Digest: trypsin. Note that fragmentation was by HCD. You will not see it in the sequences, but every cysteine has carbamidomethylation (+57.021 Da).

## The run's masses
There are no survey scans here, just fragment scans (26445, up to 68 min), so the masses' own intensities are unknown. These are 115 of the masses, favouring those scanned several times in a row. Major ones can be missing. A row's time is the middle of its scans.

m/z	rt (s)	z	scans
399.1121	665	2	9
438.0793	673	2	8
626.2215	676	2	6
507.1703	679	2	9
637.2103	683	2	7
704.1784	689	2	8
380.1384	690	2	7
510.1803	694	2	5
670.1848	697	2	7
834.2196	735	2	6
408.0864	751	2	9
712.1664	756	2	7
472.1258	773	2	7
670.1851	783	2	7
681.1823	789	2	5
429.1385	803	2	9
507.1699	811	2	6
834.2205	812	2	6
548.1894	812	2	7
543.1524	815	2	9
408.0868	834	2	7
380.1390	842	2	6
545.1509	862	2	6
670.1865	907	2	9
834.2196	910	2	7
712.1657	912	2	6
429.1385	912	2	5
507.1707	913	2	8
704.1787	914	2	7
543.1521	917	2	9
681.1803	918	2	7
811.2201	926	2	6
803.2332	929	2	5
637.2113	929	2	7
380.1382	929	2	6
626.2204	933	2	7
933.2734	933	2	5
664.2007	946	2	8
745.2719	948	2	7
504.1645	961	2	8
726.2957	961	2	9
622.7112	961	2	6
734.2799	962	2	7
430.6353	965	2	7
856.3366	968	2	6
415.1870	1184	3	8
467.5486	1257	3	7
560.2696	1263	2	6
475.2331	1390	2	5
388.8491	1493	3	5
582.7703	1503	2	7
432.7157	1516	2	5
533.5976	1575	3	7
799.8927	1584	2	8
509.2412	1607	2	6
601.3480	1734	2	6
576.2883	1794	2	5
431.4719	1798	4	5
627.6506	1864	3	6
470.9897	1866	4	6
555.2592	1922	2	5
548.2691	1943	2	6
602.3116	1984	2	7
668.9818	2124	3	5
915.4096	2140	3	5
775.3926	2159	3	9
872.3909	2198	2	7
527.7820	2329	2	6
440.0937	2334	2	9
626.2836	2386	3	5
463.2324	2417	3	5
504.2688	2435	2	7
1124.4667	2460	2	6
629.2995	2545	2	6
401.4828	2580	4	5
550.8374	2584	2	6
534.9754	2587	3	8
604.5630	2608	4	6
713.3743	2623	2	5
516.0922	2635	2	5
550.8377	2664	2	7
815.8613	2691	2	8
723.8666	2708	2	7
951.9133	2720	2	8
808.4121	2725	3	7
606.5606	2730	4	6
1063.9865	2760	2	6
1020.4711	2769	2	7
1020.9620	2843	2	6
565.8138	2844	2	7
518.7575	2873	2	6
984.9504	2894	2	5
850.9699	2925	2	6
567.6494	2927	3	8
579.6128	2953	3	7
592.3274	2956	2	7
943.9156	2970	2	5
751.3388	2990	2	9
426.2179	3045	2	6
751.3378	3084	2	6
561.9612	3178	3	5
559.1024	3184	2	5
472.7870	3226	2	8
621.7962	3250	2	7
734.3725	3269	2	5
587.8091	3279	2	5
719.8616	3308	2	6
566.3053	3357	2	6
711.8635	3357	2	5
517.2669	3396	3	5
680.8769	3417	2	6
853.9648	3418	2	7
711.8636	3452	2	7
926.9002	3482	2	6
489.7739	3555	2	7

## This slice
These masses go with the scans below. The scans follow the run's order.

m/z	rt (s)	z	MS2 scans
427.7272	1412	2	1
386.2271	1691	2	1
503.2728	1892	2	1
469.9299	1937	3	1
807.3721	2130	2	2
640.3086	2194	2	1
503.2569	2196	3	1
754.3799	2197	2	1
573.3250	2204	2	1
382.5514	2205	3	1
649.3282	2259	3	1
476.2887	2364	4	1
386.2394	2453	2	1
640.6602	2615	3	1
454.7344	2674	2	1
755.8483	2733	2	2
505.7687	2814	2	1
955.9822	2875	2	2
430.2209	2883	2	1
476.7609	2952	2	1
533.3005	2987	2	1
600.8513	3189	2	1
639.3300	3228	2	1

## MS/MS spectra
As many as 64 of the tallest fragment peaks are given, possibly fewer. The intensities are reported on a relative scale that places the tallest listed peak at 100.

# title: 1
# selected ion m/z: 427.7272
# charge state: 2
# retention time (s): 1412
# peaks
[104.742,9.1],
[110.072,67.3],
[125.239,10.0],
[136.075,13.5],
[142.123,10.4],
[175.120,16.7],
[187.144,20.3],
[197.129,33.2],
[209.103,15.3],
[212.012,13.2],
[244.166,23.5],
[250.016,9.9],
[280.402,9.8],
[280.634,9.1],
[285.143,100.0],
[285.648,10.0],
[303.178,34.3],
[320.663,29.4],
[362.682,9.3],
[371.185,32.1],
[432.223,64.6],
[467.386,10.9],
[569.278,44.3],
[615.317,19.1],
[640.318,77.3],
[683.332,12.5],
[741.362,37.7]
Ions assigned: y1+ +R at 175.120; y3+ +GA at 303.178; y4+ +E at 432.223; y5+ +H at 569.278; y5++ at 285.143; y6+ +A at 640.318; y6++ at 320.663; y7+ +T at 741.362; y7++ at 371.185; b2-H2O+ at 197.129; a2+ at 187.144; int. AH at 209.103; Imm-H at 110.072
Best match: LTAHEGAR
How sure: 99%

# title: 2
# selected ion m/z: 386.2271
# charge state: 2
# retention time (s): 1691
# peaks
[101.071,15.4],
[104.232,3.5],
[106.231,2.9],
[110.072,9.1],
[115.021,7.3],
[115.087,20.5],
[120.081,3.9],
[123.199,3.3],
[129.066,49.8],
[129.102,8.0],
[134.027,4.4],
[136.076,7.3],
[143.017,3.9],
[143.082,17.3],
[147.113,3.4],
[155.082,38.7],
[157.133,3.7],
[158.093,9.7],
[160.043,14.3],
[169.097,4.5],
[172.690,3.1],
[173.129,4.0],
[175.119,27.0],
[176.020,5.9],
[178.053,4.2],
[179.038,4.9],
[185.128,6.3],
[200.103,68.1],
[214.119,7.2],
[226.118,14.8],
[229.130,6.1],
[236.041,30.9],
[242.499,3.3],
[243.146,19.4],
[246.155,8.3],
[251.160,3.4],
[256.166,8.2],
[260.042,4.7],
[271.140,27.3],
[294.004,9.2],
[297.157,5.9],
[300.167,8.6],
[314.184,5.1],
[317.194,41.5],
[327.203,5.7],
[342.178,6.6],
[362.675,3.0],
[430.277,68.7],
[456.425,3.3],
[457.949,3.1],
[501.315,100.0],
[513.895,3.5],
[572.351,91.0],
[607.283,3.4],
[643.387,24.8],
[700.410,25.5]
Ions assigned: y1+ +R at 175.119; y2+ +A at 246.155; y3+ +A at 317.194; y4+ +L at 430.277; y5+ +A at 501.315; y5++ at 251.160; y6+ +A at 572.351; y7+ +A at 643.387; y8+ +G at 700.410; b2+ +AG at 129.066; b3+ +A at 200.103; b4+ +A at 271.140; b5+ +A at 342.178; y1-NH3+ at 158.093; y2-NH3+ at 229.130; y3-NH3+ at 300.167; a2+ at 101.071; a4+ at 243.146; a5+ at 314.184; int. AA-CO at 115.087; int. AA at 143.082; int. AL-CO at 157.133; int. AL at 185.128; int. AAA at 214.119; int. AAL at 256.166; int. AAAL at 327.203
Best match: AGAAALAAR
How sure: 99%

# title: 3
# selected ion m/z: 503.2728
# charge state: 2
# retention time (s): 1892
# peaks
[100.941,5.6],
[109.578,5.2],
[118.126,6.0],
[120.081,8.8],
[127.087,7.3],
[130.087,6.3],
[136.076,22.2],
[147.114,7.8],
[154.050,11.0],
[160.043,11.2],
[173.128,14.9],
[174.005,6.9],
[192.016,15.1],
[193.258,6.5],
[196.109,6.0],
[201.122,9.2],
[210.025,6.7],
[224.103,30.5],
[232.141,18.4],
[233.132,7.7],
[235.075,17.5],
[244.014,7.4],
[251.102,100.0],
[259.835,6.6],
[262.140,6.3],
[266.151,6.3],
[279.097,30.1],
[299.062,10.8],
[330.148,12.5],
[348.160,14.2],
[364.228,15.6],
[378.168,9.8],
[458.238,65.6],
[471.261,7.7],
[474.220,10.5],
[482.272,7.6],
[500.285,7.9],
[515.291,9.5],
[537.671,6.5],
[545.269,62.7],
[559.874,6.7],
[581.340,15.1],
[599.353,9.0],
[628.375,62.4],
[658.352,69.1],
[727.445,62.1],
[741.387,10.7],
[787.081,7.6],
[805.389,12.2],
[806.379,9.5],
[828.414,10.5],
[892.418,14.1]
Ions assigned: y1+ +K at 147.114; y2+ +D at 262.140; y4+ +RP at 515.291; y5+ +I at 628.375; y6+ +V at 727.445; y6++ at 364.228; b2+ +DY at 279.097; b3+ +V at 378.168; y1-NH3+ at 130.087; a2+ at 251.102; int. IRPD at 482.272; Imm-Y at 136.076
Best match: DYVIRPDK
How sure: 65%
Further peaks fit a co-eluting peptide: LSM[Oxidation]LSPEGR/2 at m/z 503.26, with b2+ at 201.122; y2+ at 232.141; b3+ at 348.160; y4+ at 458.238; y5+ at 545.269; y6+ at 658.352; y7+ at 805.389; y8+ at 892.418

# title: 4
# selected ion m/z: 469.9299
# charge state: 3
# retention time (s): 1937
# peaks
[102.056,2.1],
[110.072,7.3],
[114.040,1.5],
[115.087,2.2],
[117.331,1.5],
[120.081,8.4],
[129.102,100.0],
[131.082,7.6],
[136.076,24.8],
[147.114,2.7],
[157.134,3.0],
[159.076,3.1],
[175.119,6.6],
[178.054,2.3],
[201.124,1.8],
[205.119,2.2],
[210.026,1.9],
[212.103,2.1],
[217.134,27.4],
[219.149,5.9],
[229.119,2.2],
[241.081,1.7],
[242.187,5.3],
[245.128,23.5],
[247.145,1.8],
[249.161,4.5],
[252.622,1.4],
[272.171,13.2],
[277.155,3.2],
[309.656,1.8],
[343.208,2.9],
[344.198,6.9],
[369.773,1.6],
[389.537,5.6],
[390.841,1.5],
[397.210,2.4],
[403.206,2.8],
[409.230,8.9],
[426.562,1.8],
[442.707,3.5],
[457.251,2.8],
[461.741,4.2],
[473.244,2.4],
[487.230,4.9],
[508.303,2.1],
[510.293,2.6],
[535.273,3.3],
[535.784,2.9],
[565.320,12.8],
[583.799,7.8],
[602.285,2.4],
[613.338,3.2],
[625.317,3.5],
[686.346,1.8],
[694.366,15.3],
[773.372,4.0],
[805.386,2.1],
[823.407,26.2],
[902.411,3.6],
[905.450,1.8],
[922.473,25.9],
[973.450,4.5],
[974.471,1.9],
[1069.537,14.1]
Ions assigned: y1+ +R at 175.119; y2+ +P at 272.171; y3+ +H at 409.230; y3++ at 205.119; y4+ +V at 508.303; y5+ +G at 565.320; y6+ +E at 694.366; y7+ +E at 823.407; y8+ +V at 922.473; y8++ at 461.741; y9+ +F at 1069.537; y9++ at 535.273; y10++ +P at 583.799; y10+++ at 389.537; b2+ +LK at 242.187; y7-H2O+ at 805.386; y7-H2O++ at 403.206; y8-NH3+ at 905.450; int. PFV at 344.198; int. PFVEE at 602.285; Imm-E at 102.056; Imm-H at 110.072; Imm-F at 120.081
Best match: LKPFVEEGVHPR
How sure: 99%
Further peaks fit a co-eluting peptide: SAYLAECSHITR/3 at m/z 469.89, with b2+ at 159.076; y5+ at 613.338; y6+ at 773.372; y7+ at 902.411; y8+ at 973.450

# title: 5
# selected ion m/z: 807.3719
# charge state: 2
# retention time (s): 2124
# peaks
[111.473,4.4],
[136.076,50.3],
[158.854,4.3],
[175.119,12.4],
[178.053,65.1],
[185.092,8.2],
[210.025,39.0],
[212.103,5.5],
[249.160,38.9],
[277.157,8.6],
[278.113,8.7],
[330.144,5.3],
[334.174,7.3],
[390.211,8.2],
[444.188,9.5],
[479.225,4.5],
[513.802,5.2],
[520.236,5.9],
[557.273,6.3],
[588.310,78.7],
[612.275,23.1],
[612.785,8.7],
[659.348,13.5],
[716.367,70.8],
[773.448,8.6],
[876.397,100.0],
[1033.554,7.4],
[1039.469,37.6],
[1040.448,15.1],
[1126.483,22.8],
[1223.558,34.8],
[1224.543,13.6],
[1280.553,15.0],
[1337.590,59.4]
Ions assigned: y1+ +R at 175.119; y3+ +SQ at 390.211; y5+ +PT at 588.310; y6+ +A at 659.348; y7+ +G at 716.367; y8+ +C at 876.397; y9+ +Y at 1039.469; y9++ at 520.236; y10+ +S at 1126.483; y11+ +P at 1223.558; y11++ at 612.275; y12+ +G at 1280.553; y13+ +G at 1337.590; b2+ +LY at 277.157; b3+ +G at 334.174; b12+ at 1224.543; b6-H2O+ at 557.273; a2+ at 249.160; int. PS at 185.092; int. GGP at 212.103; int. YGG at 278.113; Imm-Y at 136.076
Best match: LYGGPSYCGAPTSQR
How sure: 99%

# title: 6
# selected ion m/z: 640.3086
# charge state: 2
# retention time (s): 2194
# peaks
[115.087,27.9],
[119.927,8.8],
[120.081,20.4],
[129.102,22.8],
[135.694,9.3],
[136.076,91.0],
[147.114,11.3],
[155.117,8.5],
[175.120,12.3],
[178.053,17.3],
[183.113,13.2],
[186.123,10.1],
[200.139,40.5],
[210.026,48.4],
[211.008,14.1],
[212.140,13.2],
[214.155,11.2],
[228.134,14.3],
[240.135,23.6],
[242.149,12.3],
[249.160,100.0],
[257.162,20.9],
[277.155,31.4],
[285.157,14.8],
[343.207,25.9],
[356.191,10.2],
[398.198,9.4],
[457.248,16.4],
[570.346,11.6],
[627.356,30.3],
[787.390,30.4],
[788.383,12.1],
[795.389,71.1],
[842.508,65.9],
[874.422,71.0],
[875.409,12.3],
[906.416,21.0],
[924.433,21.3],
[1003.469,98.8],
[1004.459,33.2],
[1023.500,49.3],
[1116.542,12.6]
Ions assigned: y1+ +R at 175.120; y3+ +PA at 343.207; y4+ +N at 457.248; y5+ +L at 570.346; y6+ +G at 627.356; y7+ +C at 787.390; y8+ +S at 874.422; y9+ +E at 1003.469; y10+ +L at 1116.542; b2+ +YL at 277.155; a2+ at 249.160; int. LN-CO at 200.139; int. LN at 228.134; int. GLN at 285.157; Imm-Y at 136.076
Best match: YLESCGLNPAR
How sure: 99%

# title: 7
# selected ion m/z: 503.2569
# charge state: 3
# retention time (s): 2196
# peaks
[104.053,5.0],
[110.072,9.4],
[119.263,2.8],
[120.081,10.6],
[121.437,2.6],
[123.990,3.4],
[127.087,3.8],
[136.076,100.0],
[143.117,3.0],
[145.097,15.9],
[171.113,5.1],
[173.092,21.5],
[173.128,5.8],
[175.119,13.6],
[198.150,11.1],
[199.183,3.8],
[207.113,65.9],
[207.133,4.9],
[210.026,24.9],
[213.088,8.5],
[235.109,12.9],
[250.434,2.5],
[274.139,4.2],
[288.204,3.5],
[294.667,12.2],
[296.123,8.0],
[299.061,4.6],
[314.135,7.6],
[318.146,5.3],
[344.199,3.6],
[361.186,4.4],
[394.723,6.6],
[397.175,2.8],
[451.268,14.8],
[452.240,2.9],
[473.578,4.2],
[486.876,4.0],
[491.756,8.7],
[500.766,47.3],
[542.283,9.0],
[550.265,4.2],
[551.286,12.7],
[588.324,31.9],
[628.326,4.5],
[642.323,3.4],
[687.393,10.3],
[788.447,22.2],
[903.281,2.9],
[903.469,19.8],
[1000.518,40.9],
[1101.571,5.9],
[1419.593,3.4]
Ions assigned: y1+ +R at 175.119; y2+ +L at 288.204; y3+ +Y at 451.268; y4+ +H at 588.324; y4++ at 294.667; y5+ +V at 687.393; y5++ at 344.199; y6+ +T at 788.447; y6++ at 394.723; y7+ +D at 903.469; y7++ at 452.240; y8+ +P at 1000.518; y8++ at 500.766; y9+ +T at 1101.571; y9++ at 551.286; b2+ +AY at 235.109; y8-H2O++ at 491.756; y9-H2O++ at 542.283; y11-H2O++ at 628.326; b3-H2O+ at 318.146; a2+ at 207.113; int. TA-CO at 145.097; int. TA at 173.092; int. PD at 213.088; int. TAT at 274.139; int. TPD-H2O at 296.123; int. TPD at 314.135; int. PDTVH at 550.265; Imm-H at 110.072; Imm-Y at 136.076
Best match: AYTATPDTVHYLR
How sure: 99%

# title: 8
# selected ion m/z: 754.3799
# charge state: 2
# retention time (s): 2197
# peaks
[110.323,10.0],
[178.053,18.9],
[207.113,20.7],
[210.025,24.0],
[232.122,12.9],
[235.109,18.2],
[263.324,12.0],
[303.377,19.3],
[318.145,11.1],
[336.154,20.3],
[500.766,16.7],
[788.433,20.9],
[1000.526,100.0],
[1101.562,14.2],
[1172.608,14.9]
Same neutral mass as scan 7, at another charge and at about the same time. Shared peaks include scan 7's b2+, y6+, y8+, y8++ and y9+.
Ions assigned: y6+ at 788.433; y8+ +PD at 1000.526; y8++ at 500.766; y9+ +T at 1101.562; y10+ +A at 1172.608; b2+ +AY at 235.109; b3+ +T at 336.154; b3-H2O+ at 318.145; a2+ at 207.113
Best match: AYTATPDTVHYLR
How sure: 90%

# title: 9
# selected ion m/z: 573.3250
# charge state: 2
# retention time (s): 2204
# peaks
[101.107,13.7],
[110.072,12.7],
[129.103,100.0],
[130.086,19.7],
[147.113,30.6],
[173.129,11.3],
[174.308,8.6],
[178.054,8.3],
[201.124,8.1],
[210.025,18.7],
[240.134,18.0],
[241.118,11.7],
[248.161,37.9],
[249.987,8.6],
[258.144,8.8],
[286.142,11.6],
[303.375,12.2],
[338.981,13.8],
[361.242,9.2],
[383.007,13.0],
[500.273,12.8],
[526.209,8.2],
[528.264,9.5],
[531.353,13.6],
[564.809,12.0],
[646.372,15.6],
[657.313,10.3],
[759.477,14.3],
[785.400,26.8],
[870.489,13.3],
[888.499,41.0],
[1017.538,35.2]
Ions assigned: y1+ +K at 147.113; y2+ +T at 248.161; y3+ +L at 361.242; y5+ +GL at 531.353; y6+ +D at 646.372; y8+ +EI at 888.499; y9+ +E at 1017.538; b2+ +KE at 258.144; b4+ +EI at 500.273; b7+ +DGL at 785.400; y1-H2O+ at 129.103; y1-NH3+ at 130.086; y8-H2O+ at 870.489; b2-H2O+ at 240.134; b2-NH3+ at 241.118; a1+ at 101.107; parent-NH3++ at 564.809
Best match: KEEIDGLLTK
How sure: 99%

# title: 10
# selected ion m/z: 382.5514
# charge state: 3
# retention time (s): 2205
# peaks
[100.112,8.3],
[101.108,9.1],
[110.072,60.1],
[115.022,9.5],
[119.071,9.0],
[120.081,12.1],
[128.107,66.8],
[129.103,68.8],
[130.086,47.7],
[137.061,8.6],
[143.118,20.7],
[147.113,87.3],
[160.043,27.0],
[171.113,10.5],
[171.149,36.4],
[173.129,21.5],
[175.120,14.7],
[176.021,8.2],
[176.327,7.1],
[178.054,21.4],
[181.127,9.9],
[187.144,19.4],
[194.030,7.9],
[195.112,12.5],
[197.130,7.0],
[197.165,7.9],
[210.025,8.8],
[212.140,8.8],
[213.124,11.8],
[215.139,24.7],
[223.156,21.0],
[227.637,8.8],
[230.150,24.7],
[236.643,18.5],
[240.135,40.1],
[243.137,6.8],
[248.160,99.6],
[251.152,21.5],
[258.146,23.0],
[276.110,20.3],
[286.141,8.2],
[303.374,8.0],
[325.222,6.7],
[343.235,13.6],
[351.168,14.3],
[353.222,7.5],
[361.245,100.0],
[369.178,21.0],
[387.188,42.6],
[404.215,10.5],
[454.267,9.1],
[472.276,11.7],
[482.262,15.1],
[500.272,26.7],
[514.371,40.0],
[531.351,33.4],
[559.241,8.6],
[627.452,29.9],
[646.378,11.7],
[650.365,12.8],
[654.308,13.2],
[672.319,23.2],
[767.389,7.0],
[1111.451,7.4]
The same neutral mass as scan 9, at another charge and at about the same time. Recurring here: scan 9's b2+, b4+, y1+, y2+, y3+, y5+ and y6+.
Ions assigned: y1+ +K at 147.113; y2+ +T at 248.160; y3+ +L at 361.245; y3++ at 181.127; y5+ +GL at 531.351; y6+ +D at 646.378; b2+ +KE at 258.146; b3+ +E at 387.188; b4+ +I at 500.272; b6+ +DG at 672.319; y1-H2O+ at 129.103; y1-NH3+ at 130.086; y3-H2O+ at 343.235; b2-H2O+ at 240.135; b3-H2O+ at 369.178; b4-H2O+ at 482.262; b6-H2O+ at 654.308; b7-H2O+ at 767.389; a1+ at 101.108; a2+ at 230.150; a4+ at 472.276; int. GL-CO at 143.118; int. GL at 171.113; int. LT-CO at 187.144; int. LT-H2O at 197.130; int. LT at 215.139; int. IDG at 286.141
Best match: KEEIDGLLTK
How sure: 90%
Lower-ranked matches: EKEIDGLLTK - 5%

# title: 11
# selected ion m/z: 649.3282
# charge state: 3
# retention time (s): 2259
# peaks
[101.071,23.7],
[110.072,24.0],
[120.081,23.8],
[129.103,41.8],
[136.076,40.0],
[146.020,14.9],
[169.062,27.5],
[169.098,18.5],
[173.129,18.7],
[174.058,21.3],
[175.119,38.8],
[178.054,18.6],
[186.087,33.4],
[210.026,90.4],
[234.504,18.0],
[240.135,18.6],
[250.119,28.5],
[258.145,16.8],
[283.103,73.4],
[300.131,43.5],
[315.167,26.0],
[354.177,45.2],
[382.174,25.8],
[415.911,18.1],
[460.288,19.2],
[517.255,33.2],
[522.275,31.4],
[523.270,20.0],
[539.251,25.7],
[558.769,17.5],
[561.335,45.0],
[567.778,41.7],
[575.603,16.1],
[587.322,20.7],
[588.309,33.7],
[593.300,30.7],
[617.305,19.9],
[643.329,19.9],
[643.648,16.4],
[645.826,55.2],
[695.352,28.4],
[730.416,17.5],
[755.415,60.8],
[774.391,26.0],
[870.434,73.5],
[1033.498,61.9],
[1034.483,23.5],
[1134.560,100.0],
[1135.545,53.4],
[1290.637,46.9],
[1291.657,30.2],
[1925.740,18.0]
Ions assigned: y1+ +R at 175.119; y4+ +ALT at 460.288; y5+ +T at 561.335; y7+ +GH at 755.415; y8+ +D at 870.434; y9+ +Y at 1033.498; y9++ at 517.255; y10+ +T at 1134.560; y10++ at 567.778; y11++ +V at 617.305; y12+ +G at 1290.637; y12++ at 645.826; y13++ +V at 695.352; y15++ +SA at 774.391; b2+ +QG at 186.087; b3+ +N at 300.131; y10-H2O++ at 558.769; b2-NH3+ at 169.062; b3-NH3+ at 283.103; b4-NH3+ at 382.174; b6-H2O+ at 539.251; a1+ at 101.071; parent-H2O+++ at 643.329; parent-NH3+++ at 643.648; int. VSA-H2O at 240.135; int. VSA at 258.145; int. SAVG at 315.167; Imm-H at 110.072; Imm-Y at 136.076
Best match: QGNVSAVGVTYDGHTALTR
How sure: 99%

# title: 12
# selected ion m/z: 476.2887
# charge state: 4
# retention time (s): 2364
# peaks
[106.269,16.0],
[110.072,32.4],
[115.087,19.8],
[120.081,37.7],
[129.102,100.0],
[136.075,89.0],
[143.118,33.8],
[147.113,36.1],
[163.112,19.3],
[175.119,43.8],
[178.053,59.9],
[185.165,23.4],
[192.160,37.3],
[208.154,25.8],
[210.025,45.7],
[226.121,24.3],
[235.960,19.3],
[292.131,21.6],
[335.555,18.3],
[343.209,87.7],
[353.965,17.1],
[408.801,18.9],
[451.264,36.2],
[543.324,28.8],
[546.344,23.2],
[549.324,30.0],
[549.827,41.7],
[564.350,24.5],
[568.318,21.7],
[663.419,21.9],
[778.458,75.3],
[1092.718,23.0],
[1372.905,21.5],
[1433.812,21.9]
Ions assigned: y1+ +R at 175.119; y3+ +PA at 343.209; y5+ +PQ at 568.318; y7+ +PL at 778.458; b4+ at 451.264; b5+ +L at 564.350; b6+ +V at 663.419; b5-H2O+ at 546.344; a2+ at 185.165; Imm-H at 110.072; Imm-Y at 136.075
Best match: VIHTLVYAVKPLPQPAR
How sure: 85%

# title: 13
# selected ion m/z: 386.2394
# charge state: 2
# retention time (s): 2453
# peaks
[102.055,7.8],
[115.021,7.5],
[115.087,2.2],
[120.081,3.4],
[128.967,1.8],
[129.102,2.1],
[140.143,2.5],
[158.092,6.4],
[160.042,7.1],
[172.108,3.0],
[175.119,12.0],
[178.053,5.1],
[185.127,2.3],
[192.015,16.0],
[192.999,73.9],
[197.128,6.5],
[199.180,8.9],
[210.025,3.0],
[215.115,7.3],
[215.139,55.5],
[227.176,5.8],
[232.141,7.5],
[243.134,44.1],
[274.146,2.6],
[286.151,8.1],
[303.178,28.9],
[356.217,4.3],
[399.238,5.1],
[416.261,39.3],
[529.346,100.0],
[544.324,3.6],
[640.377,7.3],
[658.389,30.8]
Ions assigned: y1+ +R at 175.119; y2+ +G at 232.141; y3+ +A at 303.178; y4+ +L at 416.261; y5+ +L at 529.346; y6+ +E at 658.389; b2+ +LE at 243.134; b3+ +L at 356.217; y1-NH3+ at 158.092; y2-NH3+ at 215.115; y3-NH3+ at 286.151; y4-NH3+ at 399.238; y6-H2O+ at 640.377; a2+ at 215.139; int. LA at 185.127; int. LL-CO at 199.180; int. LL at 227.176; Imm-E at 102.055
Best match: LELLAGR
How sure: 99%

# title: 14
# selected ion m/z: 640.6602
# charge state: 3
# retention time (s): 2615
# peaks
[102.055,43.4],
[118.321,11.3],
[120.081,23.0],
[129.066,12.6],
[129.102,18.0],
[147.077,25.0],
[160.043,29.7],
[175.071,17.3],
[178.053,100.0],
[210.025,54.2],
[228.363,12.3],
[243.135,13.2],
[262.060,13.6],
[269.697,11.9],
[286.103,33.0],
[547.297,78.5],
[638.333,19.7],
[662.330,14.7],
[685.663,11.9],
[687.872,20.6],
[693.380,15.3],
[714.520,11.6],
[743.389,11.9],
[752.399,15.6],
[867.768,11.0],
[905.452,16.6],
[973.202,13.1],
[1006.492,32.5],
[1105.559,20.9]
Ions assigned: y4+ at 547.297; y5+ +D at 662.330; y7+ +KD at 905.452; y8+ +T at 1006.492; y9+ +V at 1105.559; y11++ +GL at 638.333; y12++ +V at 687.872; y13++ +E at 752.399; b2+ +SS at 175.071; y13-H2O++ at 743.389; b3-H2O+ at 286.103; a2+ at 147.077; int. EI at 243.135; Imm-E at 102.055; Imm-F at 120.081
Best match: SSEIEVGLVTKDDPQFR
How sure: 99%

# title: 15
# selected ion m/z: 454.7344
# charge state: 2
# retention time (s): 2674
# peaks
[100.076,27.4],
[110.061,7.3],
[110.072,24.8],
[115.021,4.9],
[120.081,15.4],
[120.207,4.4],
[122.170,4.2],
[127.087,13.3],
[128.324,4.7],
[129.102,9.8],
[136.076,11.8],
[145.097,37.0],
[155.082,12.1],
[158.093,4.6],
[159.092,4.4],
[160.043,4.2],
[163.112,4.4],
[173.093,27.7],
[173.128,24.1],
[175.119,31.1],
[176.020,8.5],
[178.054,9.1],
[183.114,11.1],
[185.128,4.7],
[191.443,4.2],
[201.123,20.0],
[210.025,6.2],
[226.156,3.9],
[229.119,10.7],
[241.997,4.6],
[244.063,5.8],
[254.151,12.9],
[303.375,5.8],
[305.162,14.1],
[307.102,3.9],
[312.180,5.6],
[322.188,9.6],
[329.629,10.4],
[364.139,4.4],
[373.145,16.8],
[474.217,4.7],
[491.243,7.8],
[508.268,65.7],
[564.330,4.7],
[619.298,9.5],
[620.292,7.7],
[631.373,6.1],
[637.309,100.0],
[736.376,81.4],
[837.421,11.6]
Ions assigned: y1+ +R at 175.119; y2+ +F at 322.188; y3+ +W at 508.268; y4+ +E at 637.309; y5+ +V at 736.376; y6+ +T at 837.421; b2+ +AT at 173.093; y1-NH3+ at 158.093; y2-NH3+ at 305.162; y3-NH3+ at 491.243; y4-H2O+ at 619.298; b2-H2O+ at 155.082; b3-H2O+ at 254.151; a2+ at 145.097; int. TV-CO at 173.128; int. TV-H2O at 183.114; int. TV at 201.123; int. VE at 229.119; Imm-F at 120.081; Imm-W at 159.092
Best match: ATVEWFR
How sure: 99%

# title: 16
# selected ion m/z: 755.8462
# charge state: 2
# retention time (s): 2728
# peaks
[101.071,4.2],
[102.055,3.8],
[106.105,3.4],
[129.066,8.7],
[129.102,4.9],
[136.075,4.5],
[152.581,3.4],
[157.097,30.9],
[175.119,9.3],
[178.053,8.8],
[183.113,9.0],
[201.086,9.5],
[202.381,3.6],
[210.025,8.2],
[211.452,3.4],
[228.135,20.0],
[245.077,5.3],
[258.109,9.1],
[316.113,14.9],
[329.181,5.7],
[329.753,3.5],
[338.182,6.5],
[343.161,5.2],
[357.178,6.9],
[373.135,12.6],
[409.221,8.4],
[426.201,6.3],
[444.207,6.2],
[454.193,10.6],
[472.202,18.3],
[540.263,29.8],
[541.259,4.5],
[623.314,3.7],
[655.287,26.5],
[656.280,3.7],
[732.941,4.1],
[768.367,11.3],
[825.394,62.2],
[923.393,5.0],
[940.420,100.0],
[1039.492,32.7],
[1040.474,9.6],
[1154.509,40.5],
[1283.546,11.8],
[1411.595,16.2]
Ions assigned: y1+ +R at 175.119; y2+ +Y at 338.182; y3+ +A at 409.221; y4+ +M at 540.263; y5+ +D at 655.287; y6+ +I at 768.367; y7+ +G at 825.394; y8+ +D at 940.420; y9+ +V at 1039.492; y10+ +D at 1154.509; y11+ +E at 1283.546; y13+ +GA at 1411.595; b2+ +VG at 157.097; b3+ +A at 228.135; b4+ +E at 357.178; b5+ +D at 472.202; y8-NH3+ at 923.393; b5-H2O+ at 454.193; a2+ at 129.102; a4+ at 329.181; a5+ at 444.207; int. GA-CO at 101.071; int. GA at 129.066; int. AE at 201.086; int. ED at 245.077; int. GAE at 258.109; int. AED at 316.113; int. GAED at 373.135; Imm-E at 102.055; Imm-Y at 136.075
Best match: VGAEDVDGIDMAYR
How sure: 99%

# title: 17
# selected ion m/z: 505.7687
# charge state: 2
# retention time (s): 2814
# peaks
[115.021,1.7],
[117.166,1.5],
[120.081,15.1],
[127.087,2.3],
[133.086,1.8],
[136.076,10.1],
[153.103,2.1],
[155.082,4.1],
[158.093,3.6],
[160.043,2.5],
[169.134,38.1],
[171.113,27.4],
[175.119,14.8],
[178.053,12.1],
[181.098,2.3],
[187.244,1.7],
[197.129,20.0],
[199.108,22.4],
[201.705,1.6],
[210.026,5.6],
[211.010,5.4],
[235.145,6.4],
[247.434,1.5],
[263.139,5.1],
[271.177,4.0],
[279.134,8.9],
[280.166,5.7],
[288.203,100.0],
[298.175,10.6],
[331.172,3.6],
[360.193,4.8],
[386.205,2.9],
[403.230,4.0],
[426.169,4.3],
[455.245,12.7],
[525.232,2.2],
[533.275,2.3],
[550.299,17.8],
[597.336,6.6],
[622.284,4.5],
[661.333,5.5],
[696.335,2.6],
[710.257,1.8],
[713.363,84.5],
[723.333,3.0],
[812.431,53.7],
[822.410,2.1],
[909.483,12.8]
Ions assigned: y1+ +R at 175.119; y2+ +L at 288.203; y3+ +D at 403.230; y4+ +F at 550.299; y5+ +Y at 713.363; y6+ +V at 812.431; y7+ +P at 909.483; y7++ at 455.245; b2+ +TP at 199.108; b3+ +V at 298.175; b6+ +YFD at 723.333; y1-NH3+ at 158.093; y2-NH3+ at 271.177; y3-NH3+ at 386.205; y4-NH3+ at 533.275; y5-NH3+ at 696.335; b2-H2O+ at 181.098; b3-H2O+ at 280.166; a2+ at 171.113; int. PV-CO at 169.134; int. PV at 197.129; int. VY-CO at 235.145; int. VY at 263.139; int. PVY at 360.193; int. YFD at 426.169; int. VYFD at 525.232; int. PVYFD at 622.284; Imm-F at 120.081; Imm-Y at 136.076
Best match: TPVYFDLR
How sure: 99%

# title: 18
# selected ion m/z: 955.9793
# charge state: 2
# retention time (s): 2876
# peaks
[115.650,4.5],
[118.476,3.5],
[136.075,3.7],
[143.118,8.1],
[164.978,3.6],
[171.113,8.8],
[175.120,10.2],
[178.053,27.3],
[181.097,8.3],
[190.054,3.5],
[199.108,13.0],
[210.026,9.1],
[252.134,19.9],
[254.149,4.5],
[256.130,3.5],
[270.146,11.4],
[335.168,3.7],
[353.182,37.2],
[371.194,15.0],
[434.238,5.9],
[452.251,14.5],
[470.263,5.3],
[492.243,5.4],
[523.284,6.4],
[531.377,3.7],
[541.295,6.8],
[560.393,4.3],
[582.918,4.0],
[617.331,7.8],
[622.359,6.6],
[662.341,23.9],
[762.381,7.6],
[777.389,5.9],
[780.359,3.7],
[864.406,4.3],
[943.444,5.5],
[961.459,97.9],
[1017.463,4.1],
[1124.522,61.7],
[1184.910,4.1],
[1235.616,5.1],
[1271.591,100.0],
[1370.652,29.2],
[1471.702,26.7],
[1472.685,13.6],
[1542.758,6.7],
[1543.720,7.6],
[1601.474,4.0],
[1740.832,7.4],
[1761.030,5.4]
Ions assigned: y1+ +R at 175.120; y4+ +STE at 492.243; y6+ +AV at 662.341; y7+ +D at 777.389; y8+ +S at 864.406; y9+ +P at 961.459; y10+ +Y at 1124.522; y11+ +F at 1271.591; y12+ +V at 1370.652; y13+ +T at 1471.702; y14+ +A at 1542.758; y16+ +PT at 1740.832; b2+ +AV at 171.113; b6+ at 541.295; y9-H2O+ at 943.444; b6-H2O+ at 523.284; b7-H2O+ at 622.359; a2+ at 143.118; int. PT-H2O at 181.097; int. PT at 199.108; int. PTA-H2O at 252.134; int. PTA at 270.146; int. PTAT at 371.194; int. PTATV at 470.263; int. PTATVF at 617.331; Imm-Y at 136.075
Best match: AVPTATVFYPSDAVSTER
How sure: 99%

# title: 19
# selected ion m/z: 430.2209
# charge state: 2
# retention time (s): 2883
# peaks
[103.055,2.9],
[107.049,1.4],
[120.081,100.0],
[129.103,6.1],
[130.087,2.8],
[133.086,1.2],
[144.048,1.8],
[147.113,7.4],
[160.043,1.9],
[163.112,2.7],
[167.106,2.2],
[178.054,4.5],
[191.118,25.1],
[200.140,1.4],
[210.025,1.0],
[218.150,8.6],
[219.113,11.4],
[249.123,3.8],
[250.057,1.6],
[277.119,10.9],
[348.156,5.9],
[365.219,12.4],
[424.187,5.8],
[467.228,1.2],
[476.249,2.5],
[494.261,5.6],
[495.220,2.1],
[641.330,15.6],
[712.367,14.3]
Ions assigned: y1+ +K at 147.113; y2+ +A at 218.150; y3+ +F at 365.219; y4+ +E at 494.261; y5+ +F at 641.330; y6+ +A at 712.367; b2+ +FA at 219.113; b4+ +FE at 495.220; y1-H2O+ at 129.103; y1-NH3+ at 130.087; y2-H2O+ at 200.140; y4-H2O+ at 476.249; a2+ at 191.118; a4+ at 467.228; int. FE-CO at 249.123; int. FE at 277.119; int. AFE at 348.156; int. FEF at 424.187; Imm-F at 120.081
Best match: FAFEFAK
How sure: 99%

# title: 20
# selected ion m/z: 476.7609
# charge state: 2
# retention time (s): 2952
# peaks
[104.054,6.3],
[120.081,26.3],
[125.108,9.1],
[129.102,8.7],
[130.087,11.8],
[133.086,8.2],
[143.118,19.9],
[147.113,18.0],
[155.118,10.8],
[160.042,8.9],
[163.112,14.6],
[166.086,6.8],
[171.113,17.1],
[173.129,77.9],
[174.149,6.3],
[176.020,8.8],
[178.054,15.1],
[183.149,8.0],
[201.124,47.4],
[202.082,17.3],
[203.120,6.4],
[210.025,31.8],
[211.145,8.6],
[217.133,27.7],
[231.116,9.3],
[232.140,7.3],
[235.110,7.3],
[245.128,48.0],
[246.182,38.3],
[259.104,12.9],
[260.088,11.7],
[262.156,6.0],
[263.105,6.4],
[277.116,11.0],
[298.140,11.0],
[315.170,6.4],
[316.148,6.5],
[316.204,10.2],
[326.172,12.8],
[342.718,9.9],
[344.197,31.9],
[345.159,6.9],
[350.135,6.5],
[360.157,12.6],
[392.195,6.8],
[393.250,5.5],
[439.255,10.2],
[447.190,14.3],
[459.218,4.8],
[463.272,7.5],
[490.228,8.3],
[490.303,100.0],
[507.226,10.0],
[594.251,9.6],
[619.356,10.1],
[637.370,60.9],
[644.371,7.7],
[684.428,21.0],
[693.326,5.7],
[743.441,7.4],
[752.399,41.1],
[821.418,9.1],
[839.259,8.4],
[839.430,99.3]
Ions assigned: y1+ +K at 147.113; y2+ +V at 246.182; y3+ +F at 393.250; y4+ +P at 490.303; y5+ +F at 637.370; y6+ +D at 752.399; y7+ +S at 839.430; b2+ +LS at 201.124; b3+ +D at 316.148; y1-H2O+ at 129.102; y1-NH3+ at 130.087; y7-H2O+ at 821.418; b3-H2O+ at 298.140; a2+ at 173.129; int. FP-CO at 217.133; int. DF-CO at 235.110; int. FP at 245.128; int. DF at 263.105; int. PFV at 344.197; int. SDF at 350.135; int. DFP at 360.157; int. FPF at 392.195; int. SDFP at 447.190; int. DFPF at 507.226; Imm-F at 120.081
Best match: LSDFPFVK
How sure: 99%

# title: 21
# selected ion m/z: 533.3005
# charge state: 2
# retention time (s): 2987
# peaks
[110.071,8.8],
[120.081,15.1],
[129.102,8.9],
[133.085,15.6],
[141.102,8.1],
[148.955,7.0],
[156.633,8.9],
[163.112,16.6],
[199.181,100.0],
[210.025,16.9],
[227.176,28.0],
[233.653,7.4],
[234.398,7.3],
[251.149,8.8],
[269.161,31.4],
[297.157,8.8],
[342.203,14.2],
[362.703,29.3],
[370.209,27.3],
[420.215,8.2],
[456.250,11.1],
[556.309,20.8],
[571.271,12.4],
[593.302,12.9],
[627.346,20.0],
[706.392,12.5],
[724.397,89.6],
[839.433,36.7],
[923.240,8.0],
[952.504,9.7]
Ions assigned: y2+ +HL at 269.161; y3+ +T at 370.209; y5+ +SV at 556.309; y6+ +A at 627.346; y7+ +P at 724.397; y7++ at 362.703; y8+ +D at 839.433; y8++ at 420.215; y9+ +L at 952.504; b2+ +LL at 227.176; b3+ +D at 342.203; y2-H2O+ at 251.149; y7-H2O+ at 706.392; a2+ at 199.181; int. PASVTH at 593.302; Imm-H at 110.071
Best match: LLDPASVTHL
How sure: 99%

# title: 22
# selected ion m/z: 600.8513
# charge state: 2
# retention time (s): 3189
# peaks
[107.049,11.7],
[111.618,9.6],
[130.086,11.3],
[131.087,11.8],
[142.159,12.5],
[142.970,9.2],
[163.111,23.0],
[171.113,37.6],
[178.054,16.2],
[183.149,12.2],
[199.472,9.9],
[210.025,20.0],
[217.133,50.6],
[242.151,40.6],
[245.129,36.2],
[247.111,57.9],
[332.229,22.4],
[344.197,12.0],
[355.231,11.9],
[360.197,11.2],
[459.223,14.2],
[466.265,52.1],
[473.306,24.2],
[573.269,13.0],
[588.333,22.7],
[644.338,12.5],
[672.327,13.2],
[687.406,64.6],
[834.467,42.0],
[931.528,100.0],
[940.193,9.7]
Ions assigned: -
Best match: no reliable match

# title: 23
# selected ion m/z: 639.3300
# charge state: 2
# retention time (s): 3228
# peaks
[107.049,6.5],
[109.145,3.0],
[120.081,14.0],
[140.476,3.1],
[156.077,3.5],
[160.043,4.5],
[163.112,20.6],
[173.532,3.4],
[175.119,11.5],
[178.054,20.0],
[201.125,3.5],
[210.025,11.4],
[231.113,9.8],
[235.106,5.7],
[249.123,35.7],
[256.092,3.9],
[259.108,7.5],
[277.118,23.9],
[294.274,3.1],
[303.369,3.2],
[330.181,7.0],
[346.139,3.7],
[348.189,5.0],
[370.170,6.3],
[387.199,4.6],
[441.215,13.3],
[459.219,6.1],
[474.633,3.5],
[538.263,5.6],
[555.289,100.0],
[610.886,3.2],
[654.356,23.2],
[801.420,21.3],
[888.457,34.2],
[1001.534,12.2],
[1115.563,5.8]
Ions assigned: y1+ +R at 175.119; y3+ +PD at 387.199; y5+ +PA at 555.289; y6+ +V at 654.356; y7+ +F at 801.420; y8+ +S at 888.457; y9+ +L at 1001.534; b2+ +EF at 277.118; y3-NH3+ at 370.170; y5-NH3+ at 538.263; b2-H2O+ at 259.108; b4-H2O+ at 459.219; a2+ at 249.123; int. LS at 201.125; int. SF at 235.106; int. FLS-H2O at 330.181; int. FLS at 348.189; Imm-F at 120.081
Best match: EFLSFVPAPDR
How sure: 99%

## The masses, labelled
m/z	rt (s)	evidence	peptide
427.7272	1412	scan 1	LTAHEGAR
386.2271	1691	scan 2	AGAAALAAR
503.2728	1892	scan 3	DYVIRPDK (uncertain)
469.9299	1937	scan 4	LKPFVEEGVHPR
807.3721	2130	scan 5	LYGGPSYCGAPTSQR
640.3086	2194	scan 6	YLESCGLNPAR
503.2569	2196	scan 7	AYTATPDTVHYLR
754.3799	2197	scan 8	AYTATPDTVHYLR
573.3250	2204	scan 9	KEEIDGLLTK
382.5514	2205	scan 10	KEEIDGLLTK
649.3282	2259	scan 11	QGNVSAVGVTYDGHTALTR
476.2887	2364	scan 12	VIHTLVYAVKPLPQPAR
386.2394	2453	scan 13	LELLAGR
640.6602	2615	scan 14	SSEIEVGLVTKDDPQFR
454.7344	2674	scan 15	ATVEWFR
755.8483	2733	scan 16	VGAEDVDGIDMAYR
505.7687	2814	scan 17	TPVYFDLR
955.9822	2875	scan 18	AVPTATVFYPSDAVSTER
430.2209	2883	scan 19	FAFEFAK
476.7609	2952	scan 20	LSDFPFVK
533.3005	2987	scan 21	LLDPASVTHL
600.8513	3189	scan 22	unassigned
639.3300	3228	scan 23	EFLSFVPAPDR